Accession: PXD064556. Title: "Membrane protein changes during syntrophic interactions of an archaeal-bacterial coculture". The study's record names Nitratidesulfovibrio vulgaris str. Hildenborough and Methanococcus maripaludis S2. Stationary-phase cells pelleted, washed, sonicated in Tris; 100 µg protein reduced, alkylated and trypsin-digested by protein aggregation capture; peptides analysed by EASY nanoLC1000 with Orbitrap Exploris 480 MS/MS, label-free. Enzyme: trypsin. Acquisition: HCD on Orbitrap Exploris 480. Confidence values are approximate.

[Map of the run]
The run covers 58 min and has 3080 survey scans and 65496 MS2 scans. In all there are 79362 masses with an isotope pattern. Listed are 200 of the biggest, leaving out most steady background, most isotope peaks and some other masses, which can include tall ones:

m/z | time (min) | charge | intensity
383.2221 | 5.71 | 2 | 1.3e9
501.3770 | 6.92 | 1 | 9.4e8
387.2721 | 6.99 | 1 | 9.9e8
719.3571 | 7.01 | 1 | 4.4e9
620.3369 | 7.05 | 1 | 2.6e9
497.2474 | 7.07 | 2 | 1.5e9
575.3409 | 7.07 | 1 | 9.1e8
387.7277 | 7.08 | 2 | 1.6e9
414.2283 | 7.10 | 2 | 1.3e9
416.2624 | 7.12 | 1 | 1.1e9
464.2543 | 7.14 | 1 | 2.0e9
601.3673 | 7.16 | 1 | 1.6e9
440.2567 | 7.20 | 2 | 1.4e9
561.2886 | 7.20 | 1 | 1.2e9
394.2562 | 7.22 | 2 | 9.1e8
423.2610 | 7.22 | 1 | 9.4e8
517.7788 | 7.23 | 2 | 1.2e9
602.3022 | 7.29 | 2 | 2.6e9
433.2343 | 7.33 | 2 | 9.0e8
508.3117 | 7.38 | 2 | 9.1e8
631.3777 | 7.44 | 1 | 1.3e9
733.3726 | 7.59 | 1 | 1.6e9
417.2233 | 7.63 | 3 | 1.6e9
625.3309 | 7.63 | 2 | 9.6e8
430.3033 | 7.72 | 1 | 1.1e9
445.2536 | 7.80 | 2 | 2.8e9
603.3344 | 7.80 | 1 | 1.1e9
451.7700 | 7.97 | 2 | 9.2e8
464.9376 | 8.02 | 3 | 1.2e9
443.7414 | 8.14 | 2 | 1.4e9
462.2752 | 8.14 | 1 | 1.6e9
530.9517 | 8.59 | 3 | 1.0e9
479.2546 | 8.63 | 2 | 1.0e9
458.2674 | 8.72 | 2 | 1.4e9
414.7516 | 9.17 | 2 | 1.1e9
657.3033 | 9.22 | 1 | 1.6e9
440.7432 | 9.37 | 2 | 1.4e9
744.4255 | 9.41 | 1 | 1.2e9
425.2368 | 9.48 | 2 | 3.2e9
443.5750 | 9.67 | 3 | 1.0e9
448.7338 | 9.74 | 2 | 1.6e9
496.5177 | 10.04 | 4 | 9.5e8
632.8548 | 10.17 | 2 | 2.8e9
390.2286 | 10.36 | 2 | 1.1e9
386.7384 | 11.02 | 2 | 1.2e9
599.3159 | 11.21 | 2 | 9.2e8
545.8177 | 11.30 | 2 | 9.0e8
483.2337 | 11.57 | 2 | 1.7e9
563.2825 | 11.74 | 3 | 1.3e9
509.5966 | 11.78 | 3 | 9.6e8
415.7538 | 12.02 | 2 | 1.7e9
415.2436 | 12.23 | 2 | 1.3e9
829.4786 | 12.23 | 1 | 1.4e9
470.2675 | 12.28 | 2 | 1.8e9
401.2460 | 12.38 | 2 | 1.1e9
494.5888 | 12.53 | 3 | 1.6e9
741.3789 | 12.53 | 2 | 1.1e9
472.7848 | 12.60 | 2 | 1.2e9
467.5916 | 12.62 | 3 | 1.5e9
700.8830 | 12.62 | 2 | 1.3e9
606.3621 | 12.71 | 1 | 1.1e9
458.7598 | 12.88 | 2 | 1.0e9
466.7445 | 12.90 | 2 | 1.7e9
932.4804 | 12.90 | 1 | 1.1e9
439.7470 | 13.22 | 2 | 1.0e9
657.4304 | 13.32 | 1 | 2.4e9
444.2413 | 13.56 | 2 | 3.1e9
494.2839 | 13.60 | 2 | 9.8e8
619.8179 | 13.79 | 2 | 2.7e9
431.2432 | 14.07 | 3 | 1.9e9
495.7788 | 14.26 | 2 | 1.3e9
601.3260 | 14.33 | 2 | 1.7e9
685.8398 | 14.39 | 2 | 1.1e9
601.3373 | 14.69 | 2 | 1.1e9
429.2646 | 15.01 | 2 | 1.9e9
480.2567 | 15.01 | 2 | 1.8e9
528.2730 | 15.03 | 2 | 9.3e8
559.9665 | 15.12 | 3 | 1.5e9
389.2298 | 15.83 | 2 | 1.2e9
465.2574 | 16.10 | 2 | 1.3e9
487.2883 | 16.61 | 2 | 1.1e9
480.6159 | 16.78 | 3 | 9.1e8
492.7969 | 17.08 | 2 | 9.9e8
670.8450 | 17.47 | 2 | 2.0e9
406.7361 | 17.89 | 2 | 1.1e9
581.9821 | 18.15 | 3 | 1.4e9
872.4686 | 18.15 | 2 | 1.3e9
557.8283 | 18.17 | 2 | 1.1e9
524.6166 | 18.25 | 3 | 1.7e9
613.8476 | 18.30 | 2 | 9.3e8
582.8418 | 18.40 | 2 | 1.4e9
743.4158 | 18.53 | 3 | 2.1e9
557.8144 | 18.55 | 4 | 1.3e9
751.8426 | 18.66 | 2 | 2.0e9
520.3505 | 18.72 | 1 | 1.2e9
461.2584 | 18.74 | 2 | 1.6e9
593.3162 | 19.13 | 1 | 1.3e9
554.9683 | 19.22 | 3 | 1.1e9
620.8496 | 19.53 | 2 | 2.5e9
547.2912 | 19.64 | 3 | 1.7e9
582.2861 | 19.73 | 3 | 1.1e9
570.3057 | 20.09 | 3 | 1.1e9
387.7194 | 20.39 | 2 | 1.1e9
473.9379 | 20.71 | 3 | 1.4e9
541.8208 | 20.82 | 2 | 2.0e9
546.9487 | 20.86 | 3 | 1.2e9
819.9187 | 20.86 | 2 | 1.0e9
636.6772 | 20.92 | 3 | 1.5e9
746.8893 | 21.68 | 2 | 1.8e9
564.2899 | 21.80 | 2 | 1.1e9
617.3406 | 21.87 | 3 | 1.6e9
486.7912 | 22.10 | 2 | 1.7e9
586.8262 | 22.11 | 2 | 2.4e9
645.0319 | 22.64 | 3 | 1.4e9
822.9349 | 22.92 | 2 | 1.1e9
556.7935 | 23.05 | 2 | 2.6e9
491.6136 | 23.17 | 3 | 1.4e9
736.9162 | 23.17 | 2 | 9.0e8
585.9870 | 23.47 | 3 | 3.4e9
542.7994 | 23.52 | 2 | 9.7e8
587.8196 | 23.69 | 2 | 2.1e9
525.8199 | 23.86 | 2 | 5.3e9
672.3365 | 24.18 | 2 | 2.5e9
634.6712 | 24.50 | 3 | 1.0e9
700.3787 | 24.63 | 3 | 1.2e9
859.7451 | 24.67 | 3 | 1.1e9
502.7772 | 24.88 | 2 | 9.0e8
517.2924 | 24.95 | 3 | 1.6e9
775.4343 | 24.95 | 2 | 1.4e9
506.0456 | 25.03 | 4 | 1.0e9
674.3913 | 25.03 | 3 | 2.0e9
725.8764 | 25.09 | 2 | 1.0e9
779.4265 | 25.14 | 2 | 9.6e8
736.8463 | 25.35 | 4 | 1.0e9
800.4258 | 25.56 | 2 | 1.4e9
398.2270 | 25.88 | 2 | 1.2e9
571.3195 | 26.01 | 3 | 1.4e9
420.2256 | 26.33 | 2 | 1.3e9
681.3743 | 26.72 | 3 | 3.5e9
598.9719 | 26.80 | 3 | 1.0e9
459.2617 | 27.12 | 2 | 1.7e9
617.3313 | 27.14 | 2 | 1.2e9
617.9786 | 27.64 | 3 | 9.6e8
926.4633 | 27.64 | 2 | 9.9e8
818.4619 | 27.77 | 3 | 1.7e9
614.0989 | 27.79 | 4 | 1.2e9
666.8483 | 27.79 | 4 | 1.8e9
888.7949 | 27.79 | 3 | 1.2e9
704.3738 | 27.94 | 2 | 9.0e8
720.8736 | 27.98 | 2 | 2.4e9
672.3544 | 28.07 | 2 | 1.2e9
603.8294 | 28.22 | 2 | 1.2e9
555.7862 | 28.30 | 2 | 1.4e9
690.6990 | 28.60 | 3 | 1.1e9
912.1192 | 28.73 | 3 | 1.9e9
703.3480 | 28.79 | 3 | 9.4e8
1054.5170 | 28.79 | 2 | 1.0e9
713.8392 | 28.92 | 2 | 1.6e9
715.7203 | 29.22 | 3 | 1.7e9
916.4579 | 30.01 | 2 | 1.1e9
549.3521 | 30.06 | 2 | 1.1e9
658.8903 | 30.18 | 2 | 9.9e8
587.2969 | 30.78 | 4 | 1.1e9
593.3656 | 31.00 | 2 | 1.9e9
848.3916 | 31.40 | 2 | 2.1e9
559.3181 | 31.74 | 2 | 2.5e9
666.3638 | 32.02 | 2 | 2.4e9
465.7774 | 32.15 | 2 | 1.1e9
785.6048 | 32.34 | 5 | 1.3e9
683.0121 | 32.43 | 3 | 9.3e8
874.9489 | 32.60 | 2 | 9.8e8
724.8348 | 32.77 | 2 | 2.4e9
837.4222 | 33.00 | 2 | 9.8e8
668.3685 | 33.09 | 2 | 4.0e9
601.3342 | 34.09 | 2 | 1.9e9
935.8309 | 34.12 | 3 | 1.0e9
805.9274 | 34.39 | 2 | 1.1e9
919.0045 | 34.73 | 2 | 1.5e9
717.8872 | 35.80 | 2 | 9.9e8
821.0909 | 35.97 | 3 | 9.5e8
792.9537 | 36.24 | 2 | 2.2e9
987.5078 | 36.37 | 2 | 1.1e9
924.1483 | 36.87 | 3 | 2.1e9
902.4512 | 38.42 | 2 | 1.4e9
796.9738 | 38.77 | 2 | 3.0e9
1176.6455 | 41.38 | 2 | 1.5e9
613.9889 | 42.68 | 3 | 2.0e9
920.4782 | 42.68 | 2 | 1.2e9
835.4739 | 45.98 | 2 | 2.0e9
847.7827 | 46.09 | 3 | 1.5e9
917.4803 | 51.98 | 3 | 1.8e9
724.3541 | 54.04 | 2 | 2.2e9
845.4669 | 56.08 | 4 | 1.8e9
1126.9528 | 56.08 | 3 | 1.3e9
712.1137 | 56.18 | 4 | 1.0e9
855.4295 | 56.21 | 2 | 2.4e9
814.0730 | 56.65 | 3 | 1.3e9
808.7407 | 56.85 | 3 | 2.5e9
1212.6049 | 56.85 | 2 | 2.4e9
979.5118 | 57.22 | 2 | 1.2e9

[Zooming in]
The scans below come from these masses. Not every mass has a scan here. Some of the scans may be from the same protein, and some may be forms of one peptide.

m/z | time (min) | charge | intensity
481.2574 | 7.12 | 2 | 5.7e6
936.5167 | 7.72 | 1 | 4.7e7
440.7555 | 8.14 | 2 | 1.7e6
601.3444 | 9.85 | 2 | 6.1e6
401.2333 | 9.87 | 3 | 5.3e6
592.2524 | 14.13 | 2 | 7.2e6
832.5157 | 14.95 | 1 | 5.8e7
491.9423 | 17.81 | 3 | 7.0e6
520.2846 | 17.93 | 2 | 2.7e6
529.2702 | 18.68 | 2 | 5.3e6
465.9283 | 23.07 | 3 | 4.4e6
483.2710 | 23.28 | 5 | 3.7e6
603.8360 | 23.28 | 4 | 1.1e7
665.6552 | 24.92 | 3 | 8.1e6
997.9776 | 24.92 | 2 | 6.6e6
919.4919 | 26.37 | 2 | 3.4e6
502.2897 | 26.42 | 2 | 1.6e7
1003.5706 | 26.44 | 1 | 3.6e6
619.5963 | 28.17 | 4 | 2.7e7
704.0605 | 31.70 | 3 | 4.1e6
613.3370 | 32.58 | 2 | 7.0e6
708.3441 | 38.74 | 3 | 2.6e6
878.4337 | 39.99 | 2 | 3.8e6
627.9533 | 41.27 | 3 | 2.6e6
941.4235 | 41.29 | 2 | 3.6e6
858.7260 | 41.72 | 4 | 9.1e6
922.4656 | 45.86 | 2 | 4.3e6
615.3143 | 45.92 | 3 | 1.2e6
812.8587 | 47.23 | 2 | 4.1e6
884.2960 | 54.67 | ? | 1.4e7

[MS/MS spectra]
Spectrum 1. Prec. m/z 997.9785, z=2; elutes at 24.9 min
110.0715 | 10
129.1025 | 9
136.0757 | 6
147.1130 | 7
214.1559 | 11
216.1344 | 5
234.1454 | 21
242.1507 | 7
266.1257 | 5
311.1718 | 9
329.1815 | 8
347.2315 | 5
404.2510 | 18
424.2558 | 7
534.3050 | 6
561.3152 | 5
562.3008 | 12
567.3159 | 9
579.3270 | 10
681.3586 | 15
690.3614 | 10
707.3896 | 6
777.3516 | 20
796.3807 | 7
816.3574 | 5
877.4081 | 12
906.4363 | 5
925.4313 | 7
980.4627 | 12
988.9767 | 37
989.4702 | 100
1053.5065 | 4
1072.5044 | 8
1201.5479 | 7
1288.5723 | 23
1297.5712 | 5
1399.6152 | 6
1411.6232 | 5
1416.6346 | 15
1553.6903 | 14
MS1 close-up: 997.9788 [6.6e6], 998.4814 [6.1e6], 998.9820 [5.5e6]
Explained peaks: precursor-NH3^2 989.4702 | precursor-H2O^2 988.9767 | y11 1288.5723 | y2 234.1454 | y13^2 777.3516 | y4 404.2510 | y6 681.3586 | y12 1416.6346 | y13 1553.6903 | y15^2 877.4081 | b5-NH3 562.3008 | a2 214.1559 | b6-NH3 690.3614 | b5 579.3270 | imm H 110.0715 | y1-H2O 129.1025 | b3-H2O 311.1718 | y5 567.3159 | b3 329.1815 | y9 1072.5044 | b4-H2O 424.2558 | y1 147.1130 | y7 796.3807 | y8 925.4313 | b2 242.1507 | y10 1201.5479 | y12-NH3 1399.6152 | b6 707.3896 | imm Y 136.0757 | b8-NH3 906.4363 | y3 347.2315 | b14-NH3^2 816.3574 | internal-HQ 266.1257 | b5-H2O 561.3152 | b12-NH3 1411.6232 | y2-H2O 216.1344 | b11-NH3 1297.5712 | b9-NH3 1053.5065
Leading candidate: QISIHQSEFEDNYGLSK
Posterior probability: 99%

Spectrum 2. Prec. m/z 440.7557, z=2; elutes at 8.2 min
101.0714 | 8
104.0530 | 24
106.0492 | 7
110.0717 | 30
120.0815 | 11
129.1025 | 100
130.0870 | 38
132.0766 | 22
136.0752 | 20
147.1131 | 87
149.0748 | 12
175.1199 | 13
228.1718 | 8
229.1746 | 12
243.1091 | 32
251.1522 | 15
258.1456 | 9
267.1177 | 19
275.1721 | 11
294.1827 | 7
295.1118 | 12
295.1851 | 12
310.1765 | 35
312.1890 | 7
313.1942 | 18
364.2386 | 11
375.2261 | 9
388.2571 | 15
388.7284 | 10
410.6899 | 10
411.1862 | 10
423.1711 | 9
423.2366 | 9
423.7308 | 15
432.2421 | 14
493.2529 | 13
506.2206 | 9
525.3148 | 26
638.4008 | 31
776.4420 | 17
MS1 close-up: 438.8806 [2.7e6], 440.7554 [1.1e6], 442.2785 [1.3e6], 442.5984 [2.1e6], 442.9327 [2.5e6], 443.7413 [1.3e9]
Explained peaks: y1-H2O 129.1025 | y1 147.1131 | y1-NH3 130.0870 | b2 243.1091 | y5 638.4008 | imm H 110.0717 | y4 525.3148 | y3 388.2571 | internal-IH 251.1522 | precursor-NH3^2 432.2421 | b4 493.2529 | y2 275.1721 | y2-NH3 258.1456 | imm Q 101.0714
Leading candidate: NQIHIQK
Posterior probability: 99%

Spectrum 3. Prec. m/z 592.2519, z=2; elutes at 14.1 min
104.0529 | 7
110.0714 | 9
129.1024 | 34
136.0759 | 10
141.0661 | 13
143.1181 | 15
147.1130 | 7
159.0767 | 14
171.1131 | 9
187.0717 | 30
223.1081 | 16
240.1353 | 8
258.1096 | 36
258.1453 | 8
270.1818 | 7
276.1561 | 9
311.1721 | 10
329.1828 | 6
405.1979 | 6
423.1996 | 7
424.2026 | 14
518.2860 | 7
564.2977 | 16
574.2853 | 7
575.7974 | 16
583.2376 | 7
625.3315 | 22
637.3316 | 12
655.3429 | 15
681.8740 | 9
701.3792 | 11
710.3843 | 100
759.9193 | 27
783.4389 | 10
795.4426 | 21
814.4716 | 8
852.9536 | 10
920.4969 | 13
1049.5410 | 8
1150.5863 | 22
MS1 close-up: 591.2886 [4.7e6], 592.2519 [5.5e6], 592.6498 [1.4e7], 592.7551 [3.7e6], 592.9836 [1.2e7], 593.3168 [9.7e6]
Explained peaks: y1-H2O 129.1024 | imm Y 136.0759 | imm H 110.0714 | precursor-H2O^2 583.2376 | y1 147.1130
Leading candidate: YDEAEEHYK
Posterior probability: 45%
Next best: something else 55%
Likely co-fragmented peptide: ADAVGLVTEHKHLEEK, 3+, precursor 592.65. Ions: b2 187.0717 | b3 258.1096 | y2 276.1561 | y3 405.1979 | y4 518.2860 | y5 655.3429 | y6 783.4389 | y7 920.4969 | y8 1049.5410 | y9 1150.5863

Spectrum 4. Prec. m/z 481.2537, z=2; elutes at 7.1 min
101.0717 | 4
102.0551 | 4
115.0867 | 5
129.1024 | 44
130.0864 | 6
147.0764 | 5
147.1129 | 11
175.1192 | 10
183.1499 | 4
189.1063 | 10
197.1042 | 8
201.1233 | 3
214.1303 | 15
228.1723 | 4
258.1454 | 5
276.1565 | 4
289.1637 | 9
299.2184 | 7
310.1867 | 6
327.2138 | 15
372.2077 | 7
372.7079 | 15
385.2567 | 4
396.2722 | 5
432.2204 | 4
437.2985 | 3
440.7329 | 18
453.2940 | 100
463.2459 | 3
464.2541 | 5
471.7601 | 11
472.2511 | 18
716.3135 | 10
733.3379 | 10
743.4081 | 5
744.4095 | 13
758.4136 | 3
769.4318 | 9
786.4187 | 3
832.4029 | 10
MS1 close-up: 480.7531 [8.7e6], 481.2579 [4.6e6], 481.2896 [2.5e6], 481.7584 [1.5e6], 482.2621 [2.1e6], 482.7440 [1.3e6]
Explained peaks: y1-H2O 129.1024 | y1 147.1129 | y7 832.4029 | y6-NH3 716.3135 | y6 733.3379 | y1-NH3 130.0864 | y2-H2O 258.1454 | b2 228.1723 | imm E 102.0551 | y2 276.1565
Leading candidate: KVNDEVEK selected as M+1
Posterior probability: 80%
Next best: something else 20%

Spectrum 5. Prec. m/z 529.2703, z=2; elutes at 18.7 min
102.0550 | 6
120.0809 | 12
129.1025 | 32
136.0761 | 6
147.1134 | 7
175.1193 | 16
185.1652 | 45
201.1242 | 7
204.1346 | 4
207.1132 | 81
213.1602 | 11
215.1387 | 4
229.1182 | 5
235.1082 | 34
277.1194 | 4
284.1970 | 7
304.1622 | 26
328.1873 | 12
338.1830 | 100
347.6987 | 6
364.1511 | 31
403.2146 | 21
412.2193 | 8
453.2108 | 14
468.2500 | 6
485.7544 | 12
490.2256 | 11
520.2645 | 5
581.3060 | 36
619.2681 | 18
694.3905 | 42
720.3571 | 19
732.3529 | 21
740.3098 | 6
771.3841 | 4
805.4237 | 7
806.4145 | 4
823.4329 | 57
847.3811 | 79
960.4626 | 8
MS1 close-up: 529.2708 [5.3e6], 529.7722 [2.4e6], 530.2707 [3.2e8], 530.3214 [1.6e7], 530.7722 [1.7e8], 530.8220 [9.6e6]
Explained peaks: y2 338.1830 | a2 207.1132 | y6 823.4329 | y5 694.3905 | y4 581.3060 | b2 235.1082 | b3 364.1511 | y6-H2O^2 403.2146 | b6 720.3571 | y1 175.1193 | y3 453.2108 | imm F 120.0809 | y7^2 485.7544 | y6^2 412.2193 | y6-H2O 805.4237 | imm Y 136.0761 | y5^2 347.6987 | imm E 102.0550 | precursor-H2O^2 520.2645 | internal-FE 277.1194
Leading candidate: SFEIKDYR
Posterior probability: 99%

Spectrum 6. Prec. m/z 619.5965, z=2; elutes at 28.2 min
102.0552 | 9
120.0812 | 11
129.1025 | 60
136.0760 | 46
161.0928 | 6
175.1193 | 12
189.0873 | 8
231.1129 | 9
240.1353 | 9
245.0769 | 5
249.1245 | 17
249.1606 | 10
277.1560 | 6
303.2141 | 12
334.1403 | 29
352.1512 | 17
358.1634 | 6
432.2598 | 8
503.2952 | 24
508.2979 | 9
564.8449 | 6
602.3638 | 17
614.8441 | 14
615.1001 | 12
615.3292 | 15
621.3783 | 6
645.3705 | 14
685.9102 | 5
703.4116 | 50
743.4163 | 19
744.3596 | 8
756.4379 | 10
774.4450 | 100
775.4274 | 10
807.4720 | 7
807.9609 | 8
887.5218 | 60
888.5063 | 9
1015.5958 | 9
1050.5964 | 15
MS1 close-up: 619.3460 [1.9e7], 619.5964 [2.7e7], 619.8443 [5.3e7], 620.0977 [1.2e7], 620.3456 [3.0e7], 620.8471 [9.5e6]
Explained peaks: -
Leading candidate: no reliable match
Part of the spectrum fits: TSYLATVSQLR, 2+, precursor 619.84. Ions: y1 175.1193 | b2 189.0873 | b3 352.1512 | y4 503.2952 | y5 602.3638 | y6 703.4116 | y7 774.4450 | y9 1050.5964

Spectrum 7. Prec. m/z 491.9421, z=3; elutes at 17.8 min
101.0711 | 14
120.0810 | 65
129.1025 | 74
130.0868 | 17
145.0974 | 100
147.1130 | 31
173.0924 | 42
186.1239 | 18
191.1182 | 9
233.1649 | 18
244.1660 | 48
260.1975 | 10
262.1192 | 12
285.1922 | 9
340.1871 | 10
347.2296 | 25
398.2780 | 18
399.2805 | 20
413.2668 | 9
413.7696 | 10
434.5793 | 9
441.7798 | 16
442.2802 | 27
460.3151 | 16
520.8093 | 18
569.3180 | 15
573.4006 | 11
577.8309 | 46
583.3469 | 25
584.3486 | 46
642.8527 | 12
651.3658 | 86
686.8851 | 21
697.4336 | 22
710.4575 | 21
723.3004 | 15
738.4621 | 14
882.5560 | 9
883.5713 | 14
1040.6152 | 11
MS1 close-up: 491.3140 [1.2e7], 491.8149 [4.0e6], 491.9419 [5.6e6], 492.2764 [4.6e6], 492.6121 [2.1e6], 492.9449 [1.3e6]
Explained peaks: a2 145.0974 | y11^2 651.3658 | y1-H2O 129.1025 | imm F 120.0810 | y10^2 577.8309 | b2 173.0924 | y1 147.1130 | y3 347.2296 | y12^2 686.8851 | y6 710.4575 | y9^2 520.8093 | y1-NH3 130.0868 | y4 460.3151 | y10-NH3^2 569.3180 | y11-NH3^2 642.8527 | internal-FN 262.1192 | y5 573.4006 | y9 1040.6152 | y2 260.1975 | y11^3 434.5793
Leading candidate: TAFNSDKHIISLK
Posterior probability: 99%

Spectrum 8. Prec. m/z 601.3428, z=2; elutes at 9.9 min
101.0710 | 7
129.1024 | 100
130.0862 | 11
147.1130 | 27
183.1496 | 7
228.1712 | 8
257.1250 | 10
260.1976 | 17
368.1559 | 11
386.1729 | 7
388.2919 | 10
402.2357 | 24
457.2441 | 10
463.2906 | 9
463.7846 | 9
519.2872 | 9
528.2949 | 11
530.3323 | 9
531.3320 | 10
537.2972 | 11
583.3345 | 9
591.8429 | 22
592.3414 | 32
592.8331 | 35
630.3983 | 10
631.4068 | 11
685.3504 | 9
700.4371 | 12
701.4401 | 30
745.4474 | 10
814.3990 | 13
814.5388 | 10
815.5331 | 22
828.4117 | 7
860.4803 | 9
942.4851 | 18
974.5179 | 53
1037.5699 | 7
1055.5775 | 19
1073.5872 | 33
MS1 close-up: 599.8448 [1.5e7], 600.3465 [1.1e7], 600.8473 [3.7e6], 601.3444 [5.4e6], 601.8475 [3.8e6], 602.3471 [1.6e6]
Explained peaks: y1-H2O 129.1024 | y8 974.5179 | precursor-NH3^2 592.8331 | y9 1073.5872 | precursor-H2O^2 592.3414 | y1 147.1130 | b9 1055.5775 | b8 942.4851 | y2 260.1976 | b7 814.3990 | b9^2 528.2949 | y1-NH3 130.0862 | y9^2 537.2972 | b4 457.2441 | y3 388.2919 | y6 745.4474 | b6 685.3504 | y7 860.4803 | b9-H2O^2 519.2872 | b2 228.1712 | b9-H2O 1037.5699
Leading candidate: KVNDEVEKLK
Posterior probability: 99%

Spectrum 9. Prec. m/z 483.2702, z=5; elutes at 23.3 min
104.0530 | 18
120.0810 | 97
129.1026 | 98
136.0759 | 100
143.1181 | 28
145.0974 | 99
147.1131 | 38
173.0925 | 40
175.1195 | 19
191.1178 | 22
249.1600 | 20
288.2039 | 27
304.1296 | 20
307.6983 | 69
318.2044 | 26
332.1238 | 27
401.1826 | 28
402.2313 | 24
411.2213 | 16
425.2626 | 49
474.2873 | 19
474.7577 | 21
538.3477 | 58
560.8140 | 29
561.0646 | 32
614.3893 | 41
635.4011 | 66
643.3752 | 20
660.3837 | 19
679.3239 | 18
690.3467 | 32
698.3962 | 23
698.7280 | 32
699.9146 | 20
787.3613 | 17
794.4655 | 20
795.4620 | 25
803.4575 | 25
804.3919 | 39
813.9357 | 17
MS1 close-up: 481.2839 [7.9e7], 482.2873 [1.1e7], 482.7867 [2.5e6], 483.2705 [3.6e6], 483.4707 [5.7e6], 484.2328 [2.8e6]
Explained peaks: a2 145.0974 | y1-H2O 129.1026 | imm F 120.0810 | y5^2 307.6983 | y5 614.3893 | b2 173.0925 | y1 147.1131 | y18^3 isotope 698.7280 | y18^3 698.3962 | y11^2 643.3752 | y12^2 699.9146 | y17^3 660.3837
Leading candidate: TAFNSDKHIISLKLDDPELKK
Posterior probability: 90%

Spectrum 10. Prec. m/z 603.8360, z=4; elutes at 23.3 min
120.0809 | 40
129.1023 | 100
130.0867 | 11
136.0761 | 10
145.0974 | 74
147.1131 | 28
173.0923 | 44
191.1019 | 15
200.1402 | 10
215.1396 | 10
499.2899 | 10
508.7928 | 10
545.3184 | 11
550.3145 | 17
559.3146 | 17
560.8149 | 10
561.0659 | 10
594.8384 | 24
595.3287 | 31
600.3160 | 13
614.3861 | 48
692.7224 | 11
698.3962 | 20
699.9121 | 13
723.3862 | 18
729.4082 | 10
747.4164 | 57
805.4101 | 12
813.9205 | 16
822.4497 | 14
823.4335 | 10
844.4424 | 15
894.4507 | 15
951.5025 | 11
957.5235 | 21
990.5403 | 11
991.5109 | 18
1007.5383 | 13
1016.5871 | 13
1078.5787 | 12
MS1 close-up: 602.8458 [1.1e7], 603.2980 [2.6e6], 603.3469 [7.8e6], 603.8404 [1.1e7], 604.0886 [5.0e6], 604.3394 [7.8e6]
The same neutral mass as scan 9, in a different charge state and at about the same time. Shared peaks include that scan's b2, y1, y5, y12^2 and y18^3.
Explained peaks: y1-H2O 129.1023 | a2 145.0974 | y19^3 747.4164 | y5 614.3861 | b2 173.0923 | imm F 120.0809 | y1 147.1131 | y8 957.5235 | y18^3 698.3962 | y7 844.4424 | y12^2 699.9121 | b16^3 600.3160 | y1-NH3 130.0867 | y19^4 560.8149 | y6 729.4082 | y19^4 isotope 561.0659
Leading candidate: TAFNSDKHIISLKLDDPELKK
Posterior probability: 90%

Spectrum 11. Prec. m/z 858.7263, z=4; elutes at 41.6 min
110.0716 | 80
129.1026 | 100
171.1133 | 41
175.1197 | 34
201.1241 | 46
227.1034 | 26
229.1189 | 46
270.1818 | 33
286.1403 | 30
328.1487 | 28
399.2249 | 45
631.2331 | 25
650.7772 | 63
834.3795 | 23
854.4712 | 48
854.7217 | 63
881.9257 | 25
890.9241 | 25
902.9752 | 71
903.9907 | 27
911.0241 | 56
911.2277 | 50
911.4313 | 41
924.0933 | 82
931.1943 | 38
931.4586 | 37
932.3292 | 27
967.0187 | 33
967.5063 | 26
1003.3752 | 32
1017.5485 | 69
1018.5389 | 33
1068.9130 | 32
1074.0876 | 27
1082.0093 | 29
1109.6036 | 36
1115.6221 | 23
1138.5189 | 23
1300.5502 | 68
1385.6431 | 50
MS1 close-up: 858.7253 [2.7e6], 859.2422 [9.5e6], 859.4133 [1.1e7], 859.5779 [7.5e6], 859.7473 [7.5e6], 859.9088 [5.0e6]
Explained peaks: -
Leading candidate: unidentified

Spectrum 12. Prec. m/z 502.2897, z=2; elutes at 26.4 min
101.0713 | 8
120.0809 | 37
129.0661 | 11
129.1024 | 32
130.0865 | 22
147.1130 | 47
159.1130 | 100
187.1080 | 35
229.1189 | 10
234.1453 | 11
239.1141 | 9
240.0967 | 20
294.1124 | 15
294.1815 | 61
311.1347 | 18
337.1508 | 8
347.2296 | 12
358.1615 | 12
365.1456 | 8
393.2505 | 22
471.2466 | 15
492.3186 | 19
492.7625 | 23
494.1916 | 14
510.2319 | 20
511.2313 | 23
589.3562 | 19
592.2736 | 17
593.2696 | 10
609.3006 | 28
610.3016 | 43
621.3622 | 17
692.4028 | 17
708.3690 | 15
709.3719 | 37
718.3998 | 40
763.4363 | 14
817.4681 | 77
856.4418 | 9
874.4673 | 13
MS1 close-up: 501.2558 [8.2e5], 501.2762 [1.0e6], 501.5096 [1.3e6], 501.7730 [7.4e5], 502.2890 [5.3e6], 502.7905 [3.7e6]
Explained peaks: a2 159.1130 | y7 817.4681 | y1 147.1130 | y6 718.3998 | b2 187.1080 | y1-H2O 129.1024 | y1-NH3 130.0865 | y5 589.3562 | internal-VEEI 471.2466 | internal-VEE 358.1615 | y3 347.2296 | y2 234.1453
Leading candidate: SVVEEIISK
Posterior probability: 99%

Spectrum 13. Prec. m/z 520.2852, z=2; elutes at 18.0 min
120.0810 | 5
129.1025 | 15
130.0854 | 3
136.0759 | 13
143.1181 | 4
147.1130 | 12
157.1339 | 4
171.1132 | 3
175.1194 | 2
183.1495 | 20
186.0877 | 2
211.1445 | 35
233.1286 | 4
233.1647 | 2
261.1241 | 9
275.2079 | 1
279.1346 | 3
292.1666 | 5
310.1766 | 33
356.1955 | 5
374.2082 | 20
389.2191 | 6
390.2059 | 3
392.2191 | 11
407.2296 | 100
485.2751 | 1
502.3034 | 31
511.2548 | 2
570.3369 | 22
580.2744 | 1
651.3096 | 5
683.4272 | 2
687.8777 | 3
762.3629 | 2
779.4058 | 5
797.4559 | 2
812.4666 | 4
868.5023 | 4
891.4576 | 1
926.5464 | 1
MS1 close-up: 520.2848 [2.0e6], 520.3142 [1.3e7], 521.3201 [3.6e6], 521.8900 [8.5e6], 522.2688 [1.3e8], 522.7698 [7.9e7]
Explained peaks: imm F 120.0810 | y5 651.3096 | y6 779.4058 | y6^2 390.2059 | y1 175.1194 | a2 233.1647 | y4 580.2744
Leading candidate: FLKAEFER
Posterior probability: 80%
Next best: something else 20%

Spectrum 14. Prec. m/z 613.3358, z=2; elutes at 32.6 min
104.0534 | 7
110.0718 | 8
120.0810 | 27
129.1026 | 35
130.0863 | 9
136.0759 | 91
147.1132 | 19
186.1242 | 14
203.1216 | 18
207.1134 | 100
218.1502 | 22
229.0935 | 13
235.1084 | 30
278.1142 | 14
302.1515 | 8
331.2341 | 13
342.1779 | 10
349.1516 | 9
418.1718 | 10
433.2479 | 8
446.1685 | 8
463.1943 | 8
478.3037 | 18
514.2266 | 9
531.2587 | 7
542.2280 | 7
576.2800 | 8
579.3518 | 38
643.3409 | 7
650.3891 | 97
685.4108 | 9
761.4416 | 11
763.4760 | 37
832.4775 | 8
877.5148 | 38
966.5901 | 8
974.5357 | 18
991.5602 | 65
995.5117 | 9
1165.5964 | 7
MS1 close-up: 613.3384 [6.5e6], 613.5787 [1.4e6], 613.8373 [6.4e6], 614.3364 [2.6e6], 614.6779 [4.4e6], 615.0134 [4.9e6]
Explained peaks: a2 207.1134 | y6 650.3891 | imm Y 136.0759 | y9 991.5602 | y8 877.5148 | y5 579.3518 | y7 763.4760 | y1-H2O 129.1026 | b2 235.1084 | imm F 120.0810 | y2 218.1502 | y1 147.1132 | y4 478.3037 | y9-NH3 974.5357 | internal-YN 278.1142 | y3 331.2341 | internal-NN 229.0935 | internal-NNL 342.1779 | y1-NH3 130.0863 | b3 349.1516 | b5 576.2800 | internal-LATF 433.2479 | b4 463.1943 | b4-NH3 446.1685
Leading candidate: AYNNLATFLAK
Posterior probability: 99%

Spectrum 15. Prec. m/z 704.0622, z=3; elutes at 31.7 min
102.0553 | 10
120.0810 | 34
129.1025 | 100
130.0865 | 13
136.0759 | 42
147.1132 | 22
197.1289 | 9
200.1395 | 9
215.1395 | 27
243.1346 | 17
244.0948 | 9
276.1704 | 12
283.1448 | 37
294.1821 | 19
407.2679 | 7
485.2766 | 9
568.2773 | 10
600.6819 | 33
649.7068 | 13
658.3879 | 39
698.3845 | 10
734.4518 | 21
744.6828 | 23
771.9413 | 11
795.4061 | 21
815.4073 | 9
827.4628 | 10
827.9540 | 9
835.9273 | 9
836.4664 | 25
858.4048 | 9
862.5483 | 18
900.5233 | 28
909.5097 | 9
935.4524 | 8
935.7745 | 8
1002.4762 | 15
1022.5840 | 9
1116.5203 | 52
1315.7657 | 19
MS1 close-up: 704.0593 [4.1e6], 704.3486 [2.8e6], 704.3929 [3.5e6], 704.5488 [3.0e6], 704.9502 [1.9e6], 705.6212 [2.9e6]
Explained peaks: y1-H2O 129.1025 | imm Y 136.0759 | y11^2 658.3879 | a2 283.1448 | imm F 120.0810 | y15^3 600.6819 | y15^2 900.5233 | y14^2 836.4664 | y1 147.1132 | y6 734.4518 | b6 795.4061 | y2 294.1821 | y11 1315.7657 | y7 862.5483 | y1-NH3 130.0865 | y16^3 649.7068 | y2-H2O 276.1704 | y13^2 771.9413 | y14-H2O^2 827.4628 | b4 568.2773 | precursor-NH3^3 698.3845 | imm E 102.0553 | internal-KENL 485.2766 | y14-NH3^2 827.9540 | internal-EN 244.0948 | y3 407.2679
Leading candidate: YFKENLPENIKVEVLFK
Posterior probability: 99%

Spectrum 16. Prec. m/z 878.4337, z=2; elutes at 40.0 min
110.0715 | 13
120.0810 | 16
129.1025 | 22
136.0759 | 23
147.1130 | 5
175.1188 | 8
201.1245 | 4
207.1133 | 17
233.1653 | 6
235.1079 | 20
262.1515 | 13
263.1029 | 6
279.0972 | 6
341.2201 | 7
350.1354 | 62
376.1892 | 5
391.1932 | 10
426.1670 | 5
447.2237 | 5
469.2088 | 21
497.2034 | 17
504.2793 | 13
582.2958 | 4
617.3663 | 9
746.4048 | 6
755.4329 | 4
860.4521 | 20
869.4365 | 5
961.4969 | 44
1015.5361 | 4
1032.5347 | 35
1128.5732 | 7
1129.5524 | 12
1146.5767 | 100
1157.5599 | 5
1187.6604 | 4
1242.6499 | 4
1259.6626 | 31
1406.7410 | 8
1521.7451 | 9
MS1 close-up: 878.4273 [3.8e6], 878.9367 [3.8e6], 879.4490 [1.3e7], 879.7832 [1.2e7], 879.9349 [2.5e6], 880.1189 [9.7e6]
Explained peaks: y10 1146.5767 | b3 350.1354 | y8 961.4969 | y9 1032.5347 | y11 1259.6626 | imm Y 136.0759 | a4 469.2088 | b2 235.1079 | y7 860.4521 | a2 207.1133 | b4 497.2034 | imm F 120.0810 | y4 504.2793 | y2 262.1515 | y10-NH3 1129.5524 | y3 391.1932 | y5 617.3663 | y13 1521.7451 | y12 1406.7410 | y1 175.1188 | y10-H2O 1128.5732 | internal-DF 263.1029 | y6 746.4048 | internal-YD 279.0972 | internal-YDF 426.1670 | internal-DFI 376.1892
Leading candidate: AYDFINATNEILESR
Posterior probability: 99%

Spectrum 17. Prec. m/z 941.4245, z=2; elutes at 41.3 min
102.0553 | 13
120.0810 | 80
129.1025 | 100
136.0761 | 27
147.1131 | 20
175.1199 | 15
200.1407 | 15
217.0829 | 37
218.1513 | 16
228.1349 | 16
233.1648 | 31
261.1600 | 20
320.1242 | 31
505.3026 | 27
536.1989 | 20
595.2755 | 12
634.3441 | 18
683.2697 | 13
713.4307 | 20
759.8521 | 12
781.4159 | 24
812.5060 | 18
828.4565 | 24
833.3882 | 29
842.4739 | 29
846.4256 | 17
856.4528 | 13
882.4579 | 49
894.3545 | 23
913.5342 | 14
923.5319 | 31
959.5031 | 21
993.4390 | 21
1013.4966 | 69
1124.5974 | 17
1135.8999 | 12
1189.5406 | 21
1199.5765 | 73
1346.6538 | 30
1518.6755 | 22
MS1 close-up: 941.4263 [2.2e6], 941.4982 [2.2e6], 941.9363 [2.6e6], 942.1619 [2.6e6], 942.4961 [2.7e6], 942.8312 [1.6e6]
Explained peaks: y1-H2O 129.1025 | imm F 120.0810 | y9 1199.5765 | y8 1013.4966 | y7 882.4579 | b2 217.0829 | internal-DFG 320.1242 | y10 1346.6538 | y13^2 833.3882 | y4 505.3026 | y6 781.4159 | y12 1518.6755 | b5 536.1989 | y1 147.1131 | y5 634.3441 | b6 683.2697 | imm E 102.0553 | y12^2 759.8521
Leading candidate: TDFGDFWMTFETKEK
Posterior probability: 99%

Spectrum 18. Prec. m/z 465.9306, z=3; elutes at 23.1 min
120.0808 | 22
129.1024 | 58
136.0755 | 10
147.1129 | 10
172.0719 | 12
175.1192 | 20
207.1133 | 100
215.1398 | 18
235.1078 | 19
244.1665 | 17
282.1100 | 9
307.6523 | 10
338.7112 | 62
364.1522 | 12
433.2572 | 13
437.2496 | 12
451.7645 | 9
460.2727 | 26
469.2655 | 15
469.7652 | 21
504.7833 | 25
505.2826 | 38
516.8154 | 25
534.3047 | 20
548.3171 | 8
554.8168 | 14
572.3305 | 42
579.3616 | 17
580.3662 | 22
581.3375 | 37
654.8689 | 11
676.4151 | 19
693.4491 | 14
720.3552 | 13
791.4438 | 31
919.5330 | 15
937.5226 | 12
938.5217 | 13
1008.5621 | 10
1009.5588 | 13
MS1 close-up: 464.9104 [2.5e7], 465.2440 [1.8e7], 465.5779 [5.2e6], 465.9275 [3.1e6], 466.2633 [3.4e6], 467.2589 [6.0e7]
Compared with scan 5, this peptide measures about 338.24 Da heavier. Shared peaks include scan 5's b2, b3 and b6. Shifted by that mass, divided by the ion's charge: scan 5's y2 to 676.4151 (y5 here), y3 to 791.4438 (y6 here), y4 to 919.5330 (y7 here), y5^2 to 516.8154 (y8^2 here), y6^2 to 581.3375 (y9^2 here).
Explained peaks: a2 207.1133 | y5^2 338.7112 | y1-H2O 129.1024 | y9-H2O^2 572.3305 | y9^2 581.3375 | y6 791.4438 | y7^2 460.2727 | y8^2 516.8154 | imm F 120.0808 | b2 235.1078 | y5 676.4151 | y2 244.1665 | y7 919.5330 | b6 720.3552 | internal-YRI 433.2572 | b3 364.1522 | y10^2 654.8689 | y1 147.1129 | imm Y 136.0755 | y7-NH3^2 451.7645
Leading candidate: SFEIKDYRIPK
Posterior probability: 90%

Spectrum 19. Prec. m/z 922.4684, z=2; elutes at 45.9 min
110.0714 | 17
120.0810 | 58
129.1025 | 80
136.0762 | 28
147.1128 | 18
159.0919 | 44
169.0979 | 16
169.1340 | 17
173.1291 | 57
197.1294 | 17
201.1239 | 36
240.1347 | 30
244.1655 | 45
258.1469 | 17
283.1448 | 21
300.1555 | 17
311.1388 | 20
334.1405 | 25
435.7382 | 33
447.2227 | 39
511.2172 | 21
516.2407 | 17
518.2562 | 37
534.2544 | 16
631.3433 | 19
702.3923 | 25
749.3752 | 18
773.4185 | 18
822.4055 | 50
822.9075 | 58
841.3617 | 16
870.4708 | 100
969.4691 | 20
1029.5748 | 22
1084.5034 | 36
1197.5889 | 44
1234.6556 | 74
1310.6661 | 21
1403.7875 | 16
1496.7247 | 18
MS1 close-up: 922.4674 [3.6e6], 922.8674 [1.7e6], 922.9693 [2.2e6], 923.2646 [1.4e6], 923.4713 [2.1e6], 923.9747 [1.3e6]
Explained peaks: y1-H2O 129.1025 | y14^2 isotope 822.9075 | imm F 120.0810 | a2 173.1291 | y14^2 822.4055 | y2 244.1655 | y10 1197.5889 | internal-IFGE 447.2227 | b2 201.1239 | y9 1084.5034 | imm Y 136.0762 | internal-FGE 334.1405 | y11 1310.6661 | y8 969.4691 | y1 147.1128 | y13 1496.7247 | internal-GEI 300.1555 | b5-H2O 516.2407 | y7 841.3617 | b5 534.2544
Leading candidate: SIFGEIIDKMYESSPK
Posterior probability: 99%

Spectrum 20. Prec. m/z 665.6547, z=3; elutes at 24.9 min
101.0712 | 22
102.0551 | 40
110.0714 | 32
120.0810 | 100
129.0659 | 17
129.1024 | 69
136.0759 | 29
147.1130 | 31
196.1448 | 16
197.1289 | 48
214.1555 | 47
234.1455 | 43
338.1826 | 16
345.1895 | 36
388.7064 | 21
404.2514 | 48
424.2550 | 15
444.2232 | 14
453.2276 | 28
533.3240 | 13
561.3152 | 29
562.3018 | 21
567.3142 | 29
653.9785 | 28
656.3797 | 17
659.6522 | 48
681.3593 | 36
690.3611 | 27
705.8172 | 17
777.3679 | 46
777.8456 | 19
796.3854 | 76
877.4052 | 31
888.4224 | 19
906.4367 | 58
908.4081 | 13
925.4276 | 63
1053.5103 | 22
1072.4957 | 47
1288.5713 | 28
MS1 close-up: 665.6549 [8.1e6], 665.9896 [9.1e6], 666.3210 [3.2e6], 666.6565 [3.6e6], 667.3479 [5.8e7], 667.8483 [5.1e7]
Same neutral mass as scan 1, in a different charge state and at about the same time. Recurring here: scan 1's y4, y5, y6, y7, y8, y9, y11 and y15^2.
Explained peaks: imm F 120.0810 | y7 796.3854 | y1-H2O 129.1024 | y8 925.4276 | b8-NH3 906.4367 | y4 404.2514 | precursor-H2O^3 659.6522 | a2 214.1555 | y9 1072.4957 | y2 234.1455 | imm E 102.0551 | b6-H2O^2 345.1895 | y6 681.3593 | imm H 110.0714 | y15^2 877.4052 | y1 147.1130 | y5 567.3142 | b5-H2O 561.3152 | imm Y 136.0759 | y11 1288.5713 | b8-H2O^2 453.2276 | b6-NH3 690.3611 | a1 101.0712 | b9-NH3 1053.5103 | b5-NH3 562.3018 | b7-H2O^2 388.7064 | b12-H2O^2 705.8172 | internal-SIH 338.1826 | b4-H2O 424.2550 | y8-NH3 908.4081
Leading candidate: QISIHQSEFEDNYGLSK
Posterior probability: 99%

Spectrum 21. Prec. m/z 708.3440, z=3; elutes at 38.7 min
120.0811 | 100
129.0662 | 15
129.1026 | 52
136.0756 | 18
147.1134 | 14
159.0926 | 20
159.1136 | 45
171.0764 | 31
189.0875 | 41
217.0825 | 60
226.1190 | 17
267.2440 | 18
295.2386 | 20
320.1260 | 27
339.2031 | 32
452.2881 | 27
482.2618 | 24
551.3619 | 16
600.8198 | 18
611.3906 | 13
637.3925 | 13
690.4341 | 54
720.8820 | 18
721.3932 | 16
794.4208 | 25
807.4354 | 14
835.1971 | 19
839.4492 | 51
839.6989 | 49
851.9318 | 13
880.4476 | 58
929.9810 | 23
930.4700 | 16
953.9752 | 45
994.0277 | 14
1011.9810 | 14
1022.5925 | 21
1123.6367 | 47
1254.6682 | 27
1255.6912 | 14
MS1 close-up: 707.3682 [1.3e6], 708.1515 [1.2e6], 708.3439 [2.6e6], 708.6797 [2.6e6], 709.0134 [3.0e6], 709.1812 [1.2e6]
Compared with scan 17, the neutral mass is about 241.18 Da heavier. Recurring here: that scan's b2 and y1. Moved by the same mass, divided by the ion's charge: that scan's y6 to 1022.5925 (y8 here), y7 to 1123.6367 (y9 here), y8 to 1254.6682 (y10 here), y12^2 to 880.4476 (y14^2 here), y13^2 to 953.9752 (y15^2 here).
Explained peaks: imm F 120.0811 | b2 217.0825 | y14^2 880.4476 | y1-H2O 129.1026 | y9 1123.6367 | y15^2 953.9752 | a2 189.0875 | internal-DFG 320.1260 | y10 1254.6682 | y12^2 794.4208 | y8 1022.5925 | imm W 159.0926 | y11^2 720.8820 | y1 147.1134 | y13^2 851.9318
Leading candidate: TDFGDFWMTFETKEKLK
Posterior probability: 99%

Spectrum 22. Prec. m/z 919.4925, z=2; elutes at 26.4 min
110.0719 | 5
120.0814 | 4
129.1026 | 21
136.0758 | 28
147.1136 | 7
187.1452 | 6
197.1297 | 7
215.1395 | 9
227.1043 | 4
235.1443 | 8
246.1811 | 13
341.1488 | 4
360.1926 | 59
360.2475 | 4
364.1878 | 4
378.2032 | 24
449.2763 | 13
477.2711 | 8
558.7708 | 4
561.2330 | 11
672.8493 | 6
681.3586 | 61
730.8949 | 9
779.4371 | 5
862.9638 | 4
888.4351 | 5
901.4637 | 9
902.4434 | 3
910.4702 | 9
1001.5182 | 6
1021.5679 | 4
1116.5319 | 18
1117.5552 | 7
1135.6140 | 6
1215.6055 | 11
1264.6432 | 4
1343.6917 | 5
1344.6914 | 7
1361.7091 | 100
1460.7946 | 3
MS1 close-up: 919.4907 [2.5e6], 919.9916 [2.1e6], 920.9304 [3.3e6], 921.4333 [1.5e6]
Explained peaks: y13 1361.7091 | y13^2 681.3586 | b3-H2O 360.1926 | imm Y 136.0758 | b3 378.2032 | y1-H2O 129.1026 | y2 246.1811 | a4 449.2763 | y14^2 730.8949 | b2 215.1395 | b4 477.2711 | y1 147.1136 | y13-NH3 1344.6914 | b2-H2O 197.1297 | y13-NH3^2 672.8493 | a2 187.1452 | y11 1135.6140 | y7 779.4371 | y13-H2O 1343.6917 | y10 1021.5679 | internal-TYV 364.1878 | internal-PE 227.1043 | internal-PEN 341.1488 | y12 1264.6432 | imm F 120.0814 | y14 1460.7946
Leading candidate: ITYVPENGGKFSALDVK
Posterior probability: 99%

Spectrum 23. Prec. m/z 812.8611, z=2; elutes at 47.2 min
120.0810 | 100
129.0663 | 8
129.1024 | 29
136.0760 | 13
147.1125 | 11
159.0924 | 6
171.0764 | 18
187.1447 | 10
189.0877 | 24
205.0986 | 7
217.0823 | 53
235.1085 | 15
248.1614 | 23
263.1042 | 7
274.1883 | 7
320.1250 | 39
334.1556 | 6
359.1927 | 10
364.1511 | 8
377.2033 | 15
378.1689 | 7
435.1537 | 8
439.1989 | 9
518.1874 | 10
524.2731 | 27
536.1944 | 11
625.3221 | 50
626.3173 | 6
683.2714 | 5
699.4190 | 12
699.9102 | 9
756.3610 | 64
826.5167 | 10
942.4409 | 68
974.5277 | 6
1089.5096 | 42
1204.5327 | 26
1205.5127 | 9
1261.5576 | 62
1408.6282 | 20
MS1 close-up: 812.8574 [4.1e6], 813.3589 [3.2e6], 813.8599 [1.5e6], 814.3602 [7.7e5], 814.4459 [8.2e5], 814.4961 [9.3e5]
Against scan 17, the neutral mass is about 257.13 Da lighter. Shared peaks include scan 17's b2, b5, b6 and y1. Moved by the same mass: that scan's y7 to 625.3221 (y5 here), y8 to 756.3610 (y6 here), y9 to 942.4409 (y7 here), y10 to 1089.5096 (y8 here), y12 to 1261.5576 (y10 here).
Explained peaks: imm F 120.0810 | y7 942.4409 | y6 756.3610 | y10 1261.5576 | b2 217.0823 | y5 625.3221 | y8 1089.5096 | internal-DFG 320.1250 | y1-H2O 129.1024 | y4 524.2731 | y9 1204.5327 | a2 189.0877 | y2 248.1614 | y11 1408.6282 | internal-DF-CO 235.1085 | y3 377.2033 | y1 147.1125 | b5 536.1944 | y3-H2O 359.1927 | b5-H2O 518.1874 | internal-DFGD 435.1537 | b3 364.1511 | internal-FG 205.0986 | internal-DF 263.1042 | internal-TFE 378.1689 | internal-FW 334.1556 | imm W 159.0924 | b6 683.2714
Leading candidate: TDFGDFWMTFETK
Posterior probability: 99%

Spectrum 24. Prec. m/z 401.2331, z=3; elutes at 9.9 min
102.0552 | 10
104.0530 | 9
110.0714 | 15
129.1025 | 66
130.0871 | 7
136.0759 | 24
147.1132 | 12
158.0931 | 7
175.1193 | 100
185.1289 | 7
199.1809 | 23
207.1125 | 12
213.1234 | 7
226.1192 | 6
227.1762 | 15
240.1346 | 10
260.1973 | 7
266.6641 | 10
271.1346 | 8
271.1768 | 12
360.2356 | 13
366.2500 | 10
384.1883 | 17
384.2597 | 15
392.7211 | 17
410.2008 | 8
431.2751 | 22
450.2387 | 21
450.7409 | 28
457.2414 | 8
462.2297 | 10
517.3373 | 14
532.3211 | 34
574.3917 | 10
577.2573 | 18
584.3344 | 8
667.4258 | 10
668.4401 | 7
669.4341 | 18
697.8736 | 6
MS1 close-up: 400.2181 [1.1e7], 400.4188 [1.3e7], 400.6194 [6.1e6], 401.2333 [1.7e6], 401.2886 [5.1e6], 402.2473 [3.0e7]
The same neutral mass as scan 8, at another charge and at about the same time. The peaks in common include that scan's b4, y1 and y2.
Explained peaks: y1-H2O 129.1025 | y4 517.3373 | y1 147.1132 | imm E 102.0552 | b4 457.2414 | y1-NH3 130.0871 | y2 260.1973
Leading candidate: KVNDEVEKLK
Posterior probability: 90%

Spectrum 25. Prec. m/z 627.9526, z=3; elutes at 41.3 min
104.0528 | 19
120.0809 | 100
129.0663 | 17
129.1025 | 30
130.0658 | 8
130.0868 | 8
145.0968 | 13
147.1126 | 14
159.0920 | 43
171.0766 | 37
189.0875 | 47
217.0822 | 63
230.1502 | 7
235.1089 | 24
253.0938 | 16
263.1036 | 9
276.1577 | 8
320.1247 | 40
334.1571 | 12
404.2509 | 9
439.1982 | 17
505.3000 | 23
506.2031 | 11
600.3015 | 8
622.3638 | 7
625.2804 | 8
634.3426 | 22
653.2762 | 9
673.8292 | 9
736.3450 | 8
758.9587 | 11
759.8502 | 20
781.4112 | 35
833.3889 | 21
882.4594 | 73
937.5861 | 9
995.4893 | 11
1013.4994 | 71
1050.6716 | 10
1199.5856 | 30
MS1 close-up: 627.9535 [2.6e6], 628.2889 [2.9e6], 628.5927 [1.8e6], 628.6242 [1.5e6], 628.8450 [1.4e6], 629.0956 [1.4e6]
The same neutral mass as scan 17, in a different charge state and at about the same time. Shared peaks include scan 17's y4, y5, y6, y7, y8, y9, y12^2 and y13^2.
Explained peaks: imm F 120.0809 | y7 882.4594 | y8 1013.4994 | b2 217.0822 | a2 189.0875 | imm W 159.0920 | internal-DFG 320.1247 | y6 781.4112 | y1-H2O 129.1025 | y9 1199.5856 | internal-DF-CO 235.1089 | y4 505.3000 | y5 634.3426 | y13^2 833.3889 | y12^2 759.8502 | imm M 104.0528 | y1 147.1126 | internal-FW 334.1571 | internal-GDFW 506.2031 | y8-H2O 995.4893 | y3 404.2509 | y10^2 673.8292 | internal-DF 263.1036 | y9^2 600.3015 | y1-NH3 130.0868 | y2 276.1577 | y2-NH3^2 130.0658 | internal-TK 230.1502
Leading candidate: TDFGDFWMTFETKEK
Posterior probability: 99%

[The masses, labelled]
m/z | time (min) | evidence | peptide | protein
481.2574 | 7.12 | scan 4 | KVNDEVEK selected as M+1 (uncertain) | TPR repeat (Q6LYW2), if the peptide is right
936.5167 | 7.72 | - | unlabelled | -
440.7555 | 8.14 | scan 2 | NQIHIQK | Carboxymuconolactone decarboxylase Related Protein (Q6LZ22)
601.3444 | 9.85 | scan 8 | KVNDEVEKLK | TPR repeat (Q6LYW2)
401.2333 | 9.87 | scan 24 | KVNDEVEKLK | TPR repeat (Q6LYW2)
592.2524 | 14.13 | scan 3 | YDEAEEHYK (only a guess) | TPR repeat (Q6LYW2), if the peptide is right
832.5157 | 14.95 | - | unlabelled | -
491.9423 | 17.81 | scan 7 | TAFNSDKHIISLK | TPR repeat (Q6LYW2)
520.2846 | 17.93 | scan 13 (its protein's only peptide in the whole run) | FLKAEFER (uncertain) | Exonuclease (Q6LYU6), if the peptide is right (rests on one peptide)
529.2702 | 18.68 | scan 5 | SFEIKDYR | Uncharacterized protein (Q6LYG2)
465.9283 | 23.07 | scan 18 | SFEIKDYRIPK | Uncharacterized protein (Q6LYG2)
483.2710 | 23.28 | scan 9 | TAFNSDKHIISLKLDDPELKK | TPR repeat (Q6LYW2)
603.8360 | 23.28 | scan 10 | TAFNSDKHIISLKLDDPELKK | TPR repeat (Q6LYW2)
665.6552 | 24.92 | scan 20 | QISIHQSEFEDNYGLSK | TPR repeat (Q6LYW2)
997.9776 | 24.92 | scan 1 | QISIHQSEFEDNYGLSK | TPR repeat (Q6LYW2)
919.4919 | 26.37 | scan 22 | ITYVPENGGKFSALDVK | Uncharacterized protein (Q6LYG2)
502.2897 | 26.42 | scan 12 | SVVEEIISK | Uncharacterized protein (Q6LYG2)
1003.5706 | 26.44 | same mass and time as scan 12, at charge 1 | SVVEEIISK | Uncharacterized protein (Q6LYG2)
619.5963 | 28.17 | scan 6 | unlabelled | -
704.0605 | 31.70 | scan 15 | YFKENLPENIKVEVLFK | Uncharacterized protein (Q6LYG2)
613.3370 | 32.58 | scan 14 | AYNNLATFLAK | TPR repeat (Q6LYW2)
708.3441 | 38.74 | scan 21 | TDFGDFWMTFETKEKLK | Uncharacterized protein (Q6LYG2)
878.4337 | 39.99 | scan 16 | AYDFINATNEILESR | Carboxymuconolactone decarboxylase Related Protein (Q6LZ22)
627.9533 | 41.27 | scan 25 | TDFGDFWMTFETKEK | Uncharacterized protein (Q6LYG2)
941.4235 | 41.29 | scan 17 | TDFGDFWMTFETKEK | Uncharacterized protein (Q6LYG2)
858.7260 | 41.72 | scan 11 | unlabelled | -
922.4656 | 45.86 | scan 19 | SIFGEIIDKMYESSPK | Carboxymuconolactone decarboxylase Related Protein (Q6LZ22)
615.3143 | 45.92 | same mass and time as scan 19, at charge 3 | SIFGEIIDKMYESSPK | Carboxymuconolactone decarboxylase Related Protein (Q6LZ22)
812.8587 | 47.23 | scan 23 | TDFGDFWMTFETK | Uncharacterized protein (Q6LYG2)
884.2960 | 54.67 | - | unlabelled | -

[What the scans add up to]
- Scans 1, 7, 8, 9, 10, 14, 20 and 24: 5 peptides of TPR repeat (MMP0873, Q6LYW2). These scans cover residues 78-125 and 478-488 of its 567 residues. Scans 3 and 4 may belong here too.
- Scans 2, 16 and 19: 3 peptides of Carboxymuconolactone decarboxylase Related Protein (MMP0807, Q6LZ22). These scans cover residues 102-116 and 143-165 of its 250 residues.
- Scans 5, 12, 15, 17, 18, 21, 22, 23 and 25: 8 peptides of Uncharacterized protein (MMP1029, Q6LYG2). These scans cover residues 8-35, 38-63 and 66-82 of its 119 residues.